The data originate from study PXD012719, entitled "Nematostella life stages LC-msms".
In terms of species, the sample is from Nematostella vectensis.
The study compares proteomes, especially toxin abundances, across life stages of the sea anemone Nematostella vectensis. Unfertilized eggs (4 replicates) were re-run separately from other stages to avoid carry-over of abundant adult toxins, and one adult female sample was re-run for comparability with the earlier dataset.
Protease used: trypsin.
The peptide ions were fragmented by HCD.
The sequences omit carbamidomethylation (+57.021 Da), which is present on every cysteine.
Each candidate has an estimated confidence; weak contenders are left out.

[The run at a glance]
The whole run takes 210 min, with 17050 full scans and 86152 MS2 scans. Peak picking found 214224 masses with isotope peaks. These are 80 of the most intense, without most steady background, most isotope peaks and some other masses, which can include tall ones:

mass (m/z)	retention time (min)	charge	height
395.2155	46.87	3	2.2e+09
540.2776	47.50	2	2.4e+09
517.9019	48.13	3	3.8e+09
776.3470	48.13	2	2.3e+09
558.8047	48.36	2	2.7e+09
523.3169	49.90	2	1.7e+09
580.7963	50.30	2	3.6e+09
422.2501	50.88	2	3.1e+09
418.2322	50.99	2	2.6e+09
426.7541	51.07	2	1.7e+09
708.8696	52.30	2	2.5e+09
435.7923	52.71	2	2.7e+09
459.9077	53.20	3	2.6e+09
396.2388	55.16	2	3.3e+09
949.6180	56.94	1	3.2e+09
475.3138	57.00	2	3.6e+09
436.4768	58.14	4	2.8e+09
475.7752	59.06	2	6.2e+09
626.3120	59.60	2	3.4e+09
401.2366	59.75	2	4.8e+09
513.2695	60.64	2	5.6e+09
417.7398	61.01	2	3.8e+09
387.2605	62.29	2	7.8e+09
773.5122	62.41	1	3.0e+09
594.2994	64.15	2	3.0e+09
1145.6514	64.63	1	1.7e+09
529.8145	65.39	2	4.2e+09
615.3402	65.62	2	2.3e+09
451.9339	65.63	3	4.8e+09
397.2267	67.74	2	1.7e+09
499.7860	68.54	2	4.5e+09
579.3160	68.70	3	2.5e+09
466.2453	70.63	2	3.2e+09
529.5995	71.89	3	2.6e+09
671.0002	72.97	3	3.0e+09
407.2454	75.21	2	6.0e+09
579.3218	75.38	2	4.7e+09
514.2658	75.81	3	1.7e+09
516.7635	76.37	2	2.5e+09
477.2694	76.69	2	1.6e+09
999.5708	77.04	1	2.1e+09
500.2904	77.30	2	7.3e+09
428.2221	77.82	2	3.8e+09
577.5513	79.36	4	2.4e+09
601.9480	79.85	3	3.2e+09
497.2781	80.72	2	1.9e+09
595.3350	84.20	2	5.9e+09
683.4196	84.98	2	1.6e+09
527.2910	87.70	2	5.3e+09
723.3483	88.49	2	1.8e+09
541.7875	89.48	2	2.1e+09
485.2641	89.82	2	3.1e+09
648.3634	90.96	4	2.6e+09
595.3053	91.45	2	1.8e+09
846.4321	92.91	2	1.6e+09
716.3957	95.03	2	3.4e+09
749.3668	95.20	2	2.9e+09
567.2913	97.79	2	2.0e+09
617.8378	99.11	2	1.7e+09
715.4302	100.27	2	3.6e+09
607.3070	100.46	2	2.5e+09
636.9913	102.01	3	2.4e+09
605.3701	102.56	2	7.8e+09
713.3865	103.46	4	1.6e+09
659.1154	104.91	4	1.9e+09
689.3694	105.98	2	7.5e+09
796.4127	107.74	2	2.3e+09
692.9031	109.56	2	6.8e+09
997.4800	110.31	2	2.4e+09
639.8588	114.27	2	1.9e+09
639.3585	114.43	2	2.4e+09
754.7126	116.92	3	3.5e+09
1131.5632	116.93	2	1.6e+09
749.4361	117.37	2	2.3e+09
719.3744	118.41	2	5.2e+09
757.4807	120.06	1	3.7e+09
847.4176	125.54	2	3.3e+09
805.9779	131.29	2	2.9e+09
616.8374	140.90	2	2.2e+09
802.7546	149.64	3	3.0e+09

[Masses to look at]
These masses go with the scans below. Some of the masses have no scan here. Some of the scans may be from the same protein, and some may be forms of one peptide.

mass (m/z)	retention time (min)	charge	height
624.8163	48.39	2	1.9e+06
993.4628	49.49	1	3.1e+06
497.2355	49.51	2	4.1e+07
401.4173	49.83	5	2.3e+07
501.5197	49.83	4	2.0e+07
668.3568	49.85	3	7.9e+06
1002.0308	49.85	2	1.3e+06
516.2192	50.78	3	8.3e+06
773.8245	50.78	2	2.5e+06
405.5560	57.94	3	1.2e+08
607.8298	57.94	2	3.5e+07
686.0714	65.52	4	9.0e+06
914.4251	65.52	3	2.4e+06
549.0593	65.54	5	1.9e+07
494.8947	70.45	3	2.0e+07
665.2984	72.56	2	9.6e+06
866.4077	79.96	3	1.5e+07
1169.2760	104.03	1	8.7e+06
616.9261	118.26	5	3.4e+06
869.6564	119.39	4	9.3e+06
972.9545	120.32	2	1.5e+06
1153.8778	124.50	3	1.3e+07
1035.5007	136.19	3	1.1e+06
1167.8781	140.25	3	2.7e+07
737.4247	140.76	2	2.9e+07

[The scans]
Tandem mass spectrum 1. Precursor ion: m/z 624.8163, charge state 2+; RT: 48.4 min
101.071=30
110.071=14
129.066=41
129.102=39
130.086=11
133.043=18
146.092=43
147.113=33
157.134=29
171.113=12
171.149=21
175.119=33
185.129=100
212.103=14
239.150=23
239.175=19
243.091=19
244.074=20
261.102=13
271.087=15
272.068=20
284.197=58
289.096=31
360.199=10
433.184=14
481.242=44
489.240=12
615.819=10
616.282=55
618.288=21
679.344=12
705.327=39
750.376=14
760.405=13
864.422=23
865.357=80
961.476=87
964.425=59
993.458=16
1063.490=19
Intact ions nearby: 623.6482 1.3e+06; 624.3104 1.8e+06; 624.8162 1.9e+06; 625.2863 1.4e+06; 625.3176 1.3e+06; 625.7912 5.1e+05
Matched peaks: 175.119 y1 | 239.150 b2-NH3 | 360.199 y3 | 489.240 y4 | 615.819 parent-H2O++ | 618.288 y5 | 760.405 b6 | 864.422 y7 | 993.458 y8
Best candidate: VREFVEENAR, highly likely, 90%
Probably co-isolated: IAVVCSSNQNR, charge 2, m/z 624.31; its peaks: 185.129 b2 | 284.197 b3 | 705.327 y6 | 865.357 y7 | 964.425 y8 | 1063.490 y9

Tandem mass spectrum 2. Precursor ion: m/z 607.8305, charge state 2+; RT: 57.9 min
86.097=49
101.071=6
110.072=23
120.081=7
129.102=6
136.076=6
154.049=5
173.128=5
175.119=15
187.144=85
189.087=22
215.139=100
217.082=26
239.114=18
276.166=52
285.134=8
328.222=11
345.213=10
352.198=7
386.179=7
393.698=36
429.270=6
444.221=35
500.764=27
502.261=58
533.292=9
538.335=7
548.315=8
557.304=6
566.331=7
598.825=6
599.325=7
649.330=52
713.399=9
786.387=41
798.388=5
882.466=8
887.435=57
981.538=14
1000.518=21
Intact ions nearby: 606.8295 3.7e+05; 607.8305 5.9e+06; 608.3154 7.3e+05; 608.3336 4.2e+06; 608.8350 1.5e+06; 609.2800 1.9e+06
Matched peaks: 86.097 imm L/I | 110.072 imm H | 120.081 imm F | 175.119 y1 | 187.144 a2 | 215.139 b2 | 239.114 int TH | 276.166 y2 | 285.134 int HF | 328.222 b3 | 352.198 int ITH | 386.179 int THF | 393.698 y6++ | 429.270 b4 | 444.221 y7++ | 500.764 y8++ | 502.261 y4 | 538.335 a5 | 548.315 b5-H2O | 557.304 y9++ | 566.331 b5 | 598.825 parent-H2O++ | 599.325 parent-H2O++ 13C | 649.330 y5 | 713.399 b6 | 786.387 y6 | 887.435 y7 | 1000.518 y8
Best candidate: TLITHFPETR, almost certain, 99%

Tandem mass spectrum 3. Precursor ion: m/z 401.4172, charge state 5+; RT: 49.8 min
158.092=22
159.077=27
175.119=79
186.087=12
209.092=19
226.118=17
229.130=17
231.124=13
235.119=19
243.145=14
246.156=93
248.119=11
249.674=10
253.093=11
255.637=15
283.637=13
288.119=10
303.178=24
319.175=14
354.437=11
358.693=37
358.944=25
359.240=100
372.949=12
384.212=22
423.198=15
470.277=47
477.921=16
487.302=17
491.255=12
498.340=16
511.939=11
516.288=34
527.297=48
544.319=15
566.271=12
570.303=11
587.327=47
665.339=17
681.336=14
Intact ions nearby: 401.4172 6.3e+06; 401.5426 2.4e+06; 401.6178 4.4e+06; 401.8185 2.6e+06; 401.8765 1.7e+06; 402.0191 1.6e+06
Matched peaks: 158.092 y1-NH3 | 175.119 y1 | 186.087 int GQ | 226.118 b2-NH3 | 229.130 y2-NH3 | 235.119 int PH | 243.145 b2 | 246.156 y2 | 248.119 b4++ | 253.093 int HD | 283.637 b5++ | 359.240 y3 | 423.198 int HDAV | 470.277 y4-NH3 | 487.302 y4 | 527.297 y5-NH3 | 544.319 y5 | 566.271 b5 | 665.339 b6
Best candidate: NKHDAVPHFKGEVGQLAR, almost certain, 99%

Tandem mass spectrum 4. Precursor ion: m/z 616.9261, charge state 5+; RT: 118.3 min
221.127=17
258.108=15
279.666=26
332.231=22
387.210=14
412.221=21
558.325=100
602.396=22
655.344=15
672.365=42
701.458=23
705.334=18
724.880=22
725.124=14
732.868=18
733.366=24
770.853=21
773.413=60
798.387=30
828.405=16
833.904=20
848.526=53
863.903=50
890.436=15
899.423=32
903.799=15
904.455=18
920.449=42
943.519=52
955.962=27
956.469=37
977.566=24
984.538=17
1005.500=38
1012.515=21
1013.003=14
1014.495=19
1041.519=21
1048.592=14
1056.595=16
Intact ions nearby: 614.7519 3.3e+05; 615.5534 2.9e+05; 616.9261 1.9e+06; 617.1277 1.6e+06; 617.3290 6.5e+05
Matched peaks: 279.666 y5++ | 332.231 y3 | 387.210 y7++ | 412.221 int PEGK | 558.325 y5 | 655.344 y6-NH3 | 672.365 y6 | 773.413 y7 | 890.436 b16++ | 903.799 y24+++ | 943.519 y9 | 955.962 b17++ | 956.469 b17++ 13C | 1012.515 b18++ | 1056.595 y10
Best candidate: IASVIARDEGWLAEHMMILGLTNPEGKK as its M+1 isotope, highly likely, 90%

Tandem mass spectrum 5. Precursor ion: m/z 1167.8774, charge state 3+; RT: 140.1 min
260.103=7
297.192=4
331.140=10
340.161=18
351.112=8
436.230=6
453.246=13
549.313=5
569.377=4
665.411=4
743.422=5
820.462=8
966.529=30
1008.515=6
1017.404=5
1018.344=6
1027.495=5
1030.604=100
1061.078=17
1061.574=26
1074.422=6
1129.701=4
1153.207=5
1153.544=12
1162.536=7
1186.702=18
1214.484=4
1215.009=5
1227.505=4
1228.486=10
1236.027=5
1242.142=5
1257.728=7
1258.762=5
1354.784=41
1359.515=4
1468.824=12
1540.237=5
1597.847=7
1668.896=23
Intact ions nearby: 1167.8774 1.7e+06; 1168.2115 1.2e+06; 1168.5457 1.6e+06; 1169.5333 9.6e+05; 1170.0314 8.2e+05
Matched peaks: 340.161 int NPAG | 436.230 y4 | 549.313 y5 | 820.462 y8 | 1017.404 b16++ | 1030.604 y10 | 1074.422 b17++ | 1186.702 y12 | 1227.505 b21-H2O++ | 1257.728 y13 | 1354.784 y14 | 1468.824 y15 | 1597.847 y16
Best candidate: [Formyl]-FCAPSDHCPIM[Oxidation]DKDWENPAGVPISAILFGGR, less likely, 15% or FCAPSDHCPIM[Oxidation]DK[Formyl]DWENPAGVPISAILFGGR, less likely, 10% or FCAPS[Formyl]DHCPIM[Oxidation]DKDWENPAGVPISAILFGGR, less likely, 5% or other, more likely than not, 70%
Localization is not certain.

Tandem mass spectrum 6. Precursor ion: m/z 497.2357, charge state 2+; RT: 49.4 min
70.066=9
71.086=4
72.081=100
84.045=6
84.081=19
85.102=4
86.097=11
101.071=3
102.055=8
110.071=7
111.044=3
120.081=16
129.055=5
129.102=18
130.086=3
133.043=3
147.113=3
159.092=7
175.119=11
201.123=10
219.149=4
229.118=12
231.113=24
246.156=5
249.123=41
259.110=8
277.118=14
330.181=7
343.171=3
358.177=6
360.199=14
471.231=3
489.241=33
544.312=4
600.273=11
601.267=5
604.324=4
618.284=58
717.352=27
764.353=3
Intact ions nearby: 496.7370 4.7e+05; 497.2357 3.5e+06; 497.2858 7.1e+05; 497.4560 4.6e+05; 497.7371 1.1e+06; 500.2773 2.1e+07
Relative to scan 1, this peptide measures about 255.16 Da lighter. Recurring here: that scan's y1, y3, y4 and y5.
Matched peaks: 72.081 imm V | 84.045 imm E-H2O | 102.055 a1 | 120.081 imm F | 175.119 y1 | 201.123 int VE-CO | 229.118 int VE | 246.156 y2 | 249.123 a2 | 259.110 b2-H2O | 277.118 b2 | 343.171 y3-NH3 | 358.177 b3-H2O | 360.199 y3 | 471.231 y4-H2O | 489.241 y4 | 600.273 y5-H2O | 618.284 y5 | 717.352 y6
Best candidate: EFVEENAR, almost certain, 99%

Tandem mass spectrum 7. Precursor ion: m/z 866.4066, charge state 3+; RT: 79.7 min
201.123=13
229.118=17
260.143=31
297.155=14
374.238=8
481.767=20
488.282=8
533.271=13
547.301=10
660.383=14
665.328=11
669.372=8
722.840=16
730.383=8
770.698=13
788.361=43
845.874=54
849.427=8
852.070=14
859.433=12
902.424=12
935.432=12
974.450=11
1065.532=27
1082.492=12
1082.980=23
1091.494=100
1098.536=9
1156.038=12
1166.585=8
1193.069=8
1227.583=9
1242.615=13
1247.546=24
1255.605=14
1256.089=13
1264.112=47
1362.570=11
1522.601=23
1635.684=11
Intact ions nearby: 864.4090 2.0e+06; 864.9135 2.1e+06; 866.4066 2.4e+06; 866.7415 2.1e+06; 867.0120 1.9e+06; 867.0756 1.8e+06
Matched peaks: 260.143 a2 | 297.155 int PAQ | 374.238 y3 | 481.767 b8++ | 488.282 y4 | 547.301 int PAQIH | 660.383 int PAQIHI | 730.383 y6 | 770.698 y20+++ | 859.433 y7 | 974.450 y8 | 1082.492 y19-H2O++ | 1082.980 y19-NH3++ | 1091.494 y19++ | 1247.546 y11 | 1362.570 y12 | 1522.601 y13 | 1635.684 y14
Best candidate: [Carbamyl]-LMKPAQIHICDGSEDENQNNIK, less likely, 30% or LMK[Carbamyl]PAQIHICDGSEDENQNNIK, less likely, 5% or other, more likely than not, 65%
Localization is not certain.

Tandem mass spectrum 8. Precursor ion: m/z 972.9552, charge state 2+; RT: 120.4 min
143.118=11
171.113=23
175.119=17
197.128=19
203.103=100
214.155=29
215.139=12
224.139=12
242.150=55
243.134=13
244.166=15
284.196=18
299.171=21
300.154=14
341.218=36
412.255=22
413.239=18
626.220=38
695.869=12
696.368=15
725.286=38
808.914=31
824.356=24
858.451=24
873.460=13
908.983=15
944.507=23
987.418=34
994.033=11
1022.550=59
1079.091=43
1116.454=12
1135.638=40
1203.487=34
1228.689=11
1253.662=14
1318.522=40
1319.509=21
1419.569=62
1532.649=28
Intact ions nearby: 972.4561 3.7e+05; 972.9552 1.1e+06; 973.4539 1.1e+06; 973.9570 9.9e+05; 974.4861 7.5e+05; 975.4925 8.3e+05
Matched peaks: 143.118 a2 | 171.113 b2 | 175.119 y1 | 284.196 b3 | 299.171 int GIQ | 412.255 b4 | 626.220 y4 | 725.286 y5 | 824.356 y6 | 987.418 y7 | 1116.454 y8 | 1203.487 y9 | 1318.522 y10 | 1419.569 y11 | 1532.649 y12
Best candidate: IGIQLTDSEYVVCCMR as its M+1 isotope, about even, 60% or IGIELTDSEYVVCCMR, less likely, 30%
The fragments do not clearly separate these candidates.

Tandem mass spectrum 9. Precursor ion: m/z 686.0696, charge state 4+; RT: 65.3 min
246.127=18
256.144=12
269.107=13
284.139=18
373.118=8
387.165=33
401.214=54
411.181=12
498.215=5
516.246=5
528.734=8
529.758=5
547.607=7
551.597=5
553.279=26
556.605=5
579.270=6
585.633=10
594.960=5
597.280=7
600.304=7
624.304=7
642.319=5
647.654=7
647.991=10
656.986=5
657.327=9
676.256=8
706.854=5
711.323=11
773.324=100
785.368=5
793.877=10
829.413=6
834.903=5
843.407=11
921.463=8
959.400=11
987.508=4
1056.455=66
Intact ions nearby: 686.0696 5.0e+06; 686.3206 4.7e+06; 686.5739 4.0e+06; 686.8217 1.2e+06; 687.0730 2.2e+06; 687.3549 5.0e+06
Matched peaks: 246.127 a2 | 256.144 int PW-CO | 284.139 int PW | 373.118 int PCD | 387.165 y6++ | 401.214 y3 | 411.181 b3 | 498.215 b4 | 516.246 y4 | 528.734 y8++ | 529.758 b10++ | 579.270 b5-H2O | 594.960 b17+++ | 597.280 b5 | 656.986 b18+++ | 657.327 b18+++ 13C | 711.323 b7 | 773.324 y6 | 785.368 b15-NH3++ | 793.877 b15++ | 834.903 b16-NH3++ | 843.407 b16++ | 921.463 b9 | 959.400 y7 | 1056.455 y8
Best candidate: CLHSVGGPLHDGKNNVPWPCDPER, almost certain, 99%

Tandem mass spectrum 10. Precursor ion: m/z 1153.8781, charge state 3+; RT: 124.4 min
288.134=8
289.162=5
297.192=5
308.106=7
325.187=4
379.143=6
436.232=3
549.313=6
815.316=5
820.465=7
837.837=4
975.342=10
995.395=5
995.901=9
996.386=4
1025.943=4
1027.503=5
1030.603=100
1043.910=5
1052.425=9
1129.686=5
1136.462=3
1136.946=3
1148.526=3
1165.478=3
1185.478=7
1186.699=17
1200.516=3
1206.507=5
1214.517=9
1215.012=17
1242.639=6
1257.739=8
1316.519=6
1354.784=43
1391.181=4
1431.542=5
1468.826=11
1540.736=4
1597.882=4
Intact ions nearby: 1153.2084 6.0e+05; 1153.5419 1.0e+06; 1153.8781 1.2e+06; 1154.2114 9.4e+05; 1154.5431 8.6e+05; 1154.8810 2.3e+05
Matched peaks: 289.162 y3 | 308.106 b2 | 325.187 int PAGV | 379.143 b3 | 436.232 y4 | 549.313 y5 | 815.316 b7 | 820.465 y8 | 837.837 b14++ | 975.342 b8 | 995.395 b16++ | 995.901 b16++ 13C | 1030.603 y10 | 1043.910 b17-NH3++ | 1052.425 b17++ | 1129.686 y11 | 1136.462 b19++ | 1185.478 b10 | 1186.699 y12 | 1214.517 b21++ | 1215.012 b21++ 13C | 1257.739 y13 | 1316.519 b11 | 1354.784 y14 | 1431.542 b12 | 1468.826 y15 | 1597.882 y16
Best candidate: FCAPSDHCPIMDKDWENPAGVPISAILFGGR as its M+2 isotope, highly likely, 90% or FCAPSDHCPIMDKDWEN[Deamidated]PAGVPISAILFGGR as its M+1 isotope, less likely, 10%
Deamidation and a 13C precursor both add about 1 Da.

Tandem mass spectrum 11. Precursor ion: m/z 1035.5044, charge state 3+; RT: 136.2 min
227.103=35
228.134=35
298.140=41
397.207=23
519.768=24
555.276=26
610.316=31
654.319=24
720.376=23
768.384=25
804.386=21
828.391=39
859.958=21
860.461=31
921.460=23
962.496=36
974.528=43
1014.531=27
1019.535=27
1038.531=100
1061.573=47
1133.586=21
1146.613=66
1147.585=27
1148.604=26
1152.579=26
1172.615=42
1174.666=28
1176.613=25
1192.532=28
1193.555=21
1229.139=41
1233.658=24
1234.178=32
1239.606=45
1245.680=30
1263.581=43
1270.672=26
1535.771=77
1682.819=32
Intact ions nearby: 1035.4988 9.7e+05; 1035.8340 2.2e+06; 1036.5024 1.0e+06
Matched peaks: 228.134 int GVA | 519.768 y9++ | 610.316 y5 | 828.391 y7 | 921.460 y17++ | 974.528 y9-CH4SO | 1038.531 y9 | 1152.579 y10 | 1239.606 y11 | 1263.581 b12
Best candidate: AINPECGFFGVAPGTSFLSNPIAM[Oxidation]STFQK, highly likely, 90%

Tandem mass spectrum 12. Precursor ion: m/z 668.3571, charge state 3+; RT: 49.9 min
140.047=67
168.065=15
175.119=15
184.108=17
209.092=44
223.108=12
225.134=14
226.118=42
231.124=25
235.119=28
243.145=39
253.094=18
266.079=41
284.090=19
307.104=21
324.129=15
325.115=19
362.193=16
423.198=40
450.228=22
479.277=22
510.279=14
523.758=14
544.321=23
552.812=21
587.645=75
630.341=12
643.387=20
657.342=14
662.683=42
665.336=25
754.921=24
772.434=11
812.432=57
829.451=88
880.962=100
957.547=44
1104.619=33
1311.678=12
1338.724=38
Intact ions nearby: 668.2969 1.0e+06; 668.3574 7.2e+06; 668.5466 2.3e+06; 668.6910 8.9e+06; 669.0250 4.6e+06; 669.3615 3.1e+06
Same neutral mass as scan 3, in a different charge state and at about the same time. Recurring here: that scan's b2, b6, y1 and y5.
Matched peaks: 175.119 y1 | 225.134 b2-H2O | 226.118 b2-NH3 | 235.119 int PH | 243.145 b2 | 253.094 int HD | 324.129 int HDA | 362.193 b3-H2O | 423.198 int HDAV | 450.228 b8++ | 479.277 y9++ | 510.279 int PHFK | 523.758 b9++ | 544.321 y5 | 552.812 y10++ | 587.645 y16+++ | 630.341 y17+++ | 643.387 y6 | 662.683 parent-NH3+++ | 665.336 b6 | 754.921 y14++ | 772.434 y7 | 812.432 y15++ | 829.451 y8 | 880.962 y16++ | 957.547 y9 | 1104.619 y10 | 1338.724 y12
Best candidate: NKHDAVPHFKGEVGQLAR, almost certain, 99%

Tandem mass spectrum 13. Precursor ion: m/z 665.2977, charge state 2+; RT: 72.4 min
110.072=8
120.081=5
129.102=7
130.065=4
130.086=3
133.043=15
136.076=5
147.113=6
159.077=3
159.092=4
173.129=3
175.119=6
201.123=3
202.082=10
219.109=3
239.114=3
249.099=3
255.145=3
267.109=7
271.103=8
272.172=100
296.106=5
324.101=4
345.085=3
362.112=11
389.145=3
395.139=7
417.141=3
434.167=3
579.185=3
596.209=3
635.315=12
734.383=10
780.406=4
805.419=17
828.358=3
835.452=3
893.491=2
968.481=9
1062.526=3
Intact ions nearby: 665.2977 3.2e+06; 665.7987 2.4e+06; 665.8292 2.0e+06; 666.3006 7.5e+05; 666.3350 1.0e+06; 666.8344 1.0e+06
Matched peaks: 120.081 imm F | 133.043 imm C(cam) | 136.076 imm Y | 175.119 y1 | 202.082 b2 | 255.145 y2-NH3 | 272.172 y2 | 296.106 int CY-CO | 324.101 int CY | 345.085 b3-NH3 | 362.112 b3 | 395.139 int CYA | 579.185 b5-NH3 | 596.209 b5 | 635.315 y5 | 734.383 y6 | 805.419 y7 | 968.481 y8
Best candidate: SNCYAVFTDPR, almost certain, 99%

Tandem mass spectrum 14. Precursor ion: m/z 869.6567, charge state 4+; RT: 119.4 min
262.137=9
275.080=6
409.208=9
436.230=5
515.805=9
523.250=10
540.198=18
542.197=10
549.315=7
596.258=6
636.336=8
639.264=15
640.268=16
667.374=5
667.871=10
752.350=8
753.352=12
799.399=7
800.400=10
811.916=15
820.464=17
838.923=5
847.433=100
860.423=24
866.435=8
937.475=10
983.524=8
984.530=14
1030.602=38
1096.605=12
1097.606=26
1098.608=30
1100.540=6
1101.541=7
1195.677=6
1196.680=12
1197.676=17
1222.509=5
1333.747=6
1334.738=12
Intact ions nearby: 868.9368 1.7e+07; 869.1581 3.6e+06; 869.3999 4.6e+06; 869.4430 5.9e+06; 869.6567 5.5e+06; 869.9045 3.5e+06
Matched peaks: 436.230 y4 | 515.805 y10++ | 549.315 y5 | 820.464 y8 | 1030.602 y10 | 1222.509 b21++
Best candidate: FCAPSDHCPIM[Oxidation]DKDWENPAGVPISAILFGGR as its M+2 isotope, about even, 55% or other, about even, 45%

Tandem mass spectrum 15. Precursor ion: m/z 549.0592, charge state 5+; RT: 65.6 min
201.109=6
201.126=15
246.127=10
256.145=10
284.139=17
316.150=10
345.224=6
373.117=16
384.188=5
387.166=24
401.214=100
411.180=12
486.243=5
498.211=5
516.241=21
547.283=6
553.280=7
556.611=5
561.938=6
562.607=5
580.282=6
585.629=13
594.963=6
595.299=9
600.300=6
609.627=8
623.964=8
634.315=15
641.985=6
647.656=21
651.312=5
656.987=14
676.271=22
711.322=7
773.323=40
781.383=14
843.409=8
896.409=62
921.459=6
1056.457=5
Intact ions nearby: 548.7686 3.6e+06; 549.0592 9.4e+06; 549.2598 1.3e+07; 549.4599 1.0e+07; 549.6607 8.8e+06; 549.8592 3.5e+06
Same neutral mass as scan 9, in a different charge state and at about the same time. Recurring here: that scan's b16++, b17+++, b18+++, y3, y4, y6, y6++ and y8.
Matched peaks: 201.109 y3++ | 246.127 a2 | 256.145 int PW-CO | 284.139 int PW | 373.117 int PCD | 384.188 y3-NH3 | 387.166 y6++ | 401.214 y3 | 411.180 b3 | 498.211 b4 | 516.241 y4 | 562.607 b16+++ | 594.963 b17+++ | 595.299 b17+++ 13C | 656.987 b18+++ | 676.271 y5 | 711.322 b7 | 773.323 y6 | 843.409 b16++ | 921.459 b9 | 1056.457 y8
Best candidate: CLHSVGGPLHDGKNNVPWPCDPER, highly likely, 90%

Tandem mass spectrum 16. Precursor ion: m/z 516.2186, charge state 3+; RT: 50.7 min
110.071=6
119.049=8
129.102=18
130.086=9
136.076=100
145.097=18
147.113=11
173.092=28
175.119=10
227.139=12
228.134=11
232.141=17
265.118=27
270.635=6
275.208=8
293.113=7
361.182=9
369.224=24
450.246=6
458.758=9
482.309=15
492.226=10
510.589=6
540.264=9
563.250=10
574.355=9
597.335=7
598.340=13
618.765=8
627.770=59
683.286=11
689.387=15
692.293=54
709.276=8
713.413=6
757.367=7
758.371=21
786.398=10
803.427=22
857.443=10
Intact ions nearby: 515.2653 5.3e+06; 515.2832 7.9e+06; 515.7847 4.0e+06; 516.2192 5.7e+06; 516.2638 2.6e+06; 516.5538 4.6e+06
Matched peaks: 136.076 imm Y | 175.119 y1 | 232.141 y2 | 265.118 a2 | 293.113 b2 | 361.182 y3 | 492.226 y4 | 563.250 y9++ | 618.765 y10-H2O++ | 627.770 y10++ | 683.286 y11-H2O++ | 692.293 y11++ | 709.276 y6
Best candidate: YEERYPGCMEGR, almost certain, 99%

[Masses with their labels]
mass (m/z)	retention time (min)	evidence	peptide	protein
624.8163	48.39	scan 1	VREFVEENAR	phosphoenolpyruvate carboxykinase (GTP) (A7S417)
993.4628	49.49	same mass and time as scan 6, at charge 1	EFVEENAR	phosphoenolpyruvate carboxykinase (GTP) (A7S417)
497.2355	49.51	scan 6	EFVEENAR	phosphoenolpyruvate carboxykinase (GTP) (A7S417)
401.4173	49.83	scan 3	NKHDAVPHFKGEVGQLAR	phosphoenolpyruvate carboxykinase (GTP) (A7S417)
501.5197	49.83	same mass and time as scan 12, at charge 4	NKHDAVPHFKGEVGQLAR	phosphoenolpyruvate carboxykinase (GTP) (A7S417)
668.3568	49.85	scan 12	NKHDAVPHFKGEVGQLAR	phosphoenolpyruvate carboxykinase (GTP) (A7S417)
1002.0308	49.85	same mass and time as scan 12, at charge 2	NKHDAVPHFKGEVGQLAR	phosphoenolpyruvate carboxykinase (GTP) (A7S417)
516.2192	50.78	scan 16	YEERYPGCMEGR	phosphoenolpyruvate carboxykinase (GTP) (A7S417)
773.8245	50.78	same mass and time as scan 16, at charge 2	YEERYPGCMEGR	phosphoenolpyruvate carboxykinase (GTP) (A7S417)
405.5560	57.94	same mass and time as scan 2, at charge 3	TLITHFPETR	phosphoenolpyruvate carboxykinase (GTP) (A7S417)
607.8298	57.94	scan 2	TLITHFPETR	phosphoenolpyruvate carboxykinase (GTP) (A7S417)
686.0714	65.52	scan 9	CLHSVGGPLHDGKNNVPWPCDPER	phosphoenolpyruvate carboxykinase (GTP) (A7S417)
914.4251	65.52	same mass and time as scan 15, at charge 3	CLHSVGGPLHDGKNNVPWPCDPER	phosphoenolpyruvate carboxykinase (GTP) (A7S417)
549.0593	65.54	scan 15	CLHSVGGPLHDGKNNVPWPCDPER	phosphoenolpyruvate carboxykinase (GTP) (A7S417)
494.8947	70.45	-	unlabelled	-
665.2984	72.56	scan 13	SNCYAVFTDPR	phosphoenolpyruvate carboxykinase (GTP) (A7S417)
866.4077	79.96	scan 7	[Carbamyl]-LMKPAQIHICDGSEDENQNNIK (only a guess)	phosphoenolpyruvate carboxykinase (GTP) (A7S417), if the peptide is right
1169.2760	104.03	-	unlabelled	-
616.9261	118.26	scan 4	IASVIARDEGWLAEHMMILGLTNPEGKK as its M+1 isotope	phosphoenolpyruvate carboxykinase (GTP) (A7S417)
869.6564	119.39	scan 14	FCAPSDHCPIM[Oxidation]DKDWENPAGVPISAILFGGR as its M+2 isotope (uncertain)	phosphoenolpyruvate carboxykinase (GTP) (A7S417), if the peptide is right
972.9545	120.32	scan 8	IGIQLTDSEYVVCCMR as its M+1 isotope (uncertain)	phosphoenolpyruvate carboxykinase (GTP) (A7S416), if the peptide is right
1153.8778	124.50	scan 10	FCAPSDHCPIMDKDWENPAGVPISAILFGGR as its M+2 isotope	phosphoenolpyruvate carboxykinase (GTP) (A7S417)
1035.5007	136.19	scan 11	AINPECGFFGVAPGTSFLSNPIAM[Oxidation]STFQK	phosphoenolpyruvate carboxykinase (GTP) (A7S417)
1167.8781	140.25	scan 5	[Formyl]-FCAPSDHCPIM[Oxidation]DKDWENPAGVPISAILFGGR (only a guess)	phosphoenolpyruvate carboxykinase (GTP) (A7S417), if the peptide is right
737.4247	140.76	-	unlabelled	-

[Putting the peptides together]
- Scans 1, 2, 3, 4, 6, 9, 10, 11, 12, 13, 15 and 16: 10 peptides of phosphoenolpyruvate carboxykinase (GTP) (NEMVEDRAFT_v1g166171, A7S417). These scans cover residues 23-32, 69-79, 94-111, 123-134, 189-222, 246-273, 321-349 and 406-436 of its 627 residues. Scans 5, 7 and 14 may belong here too.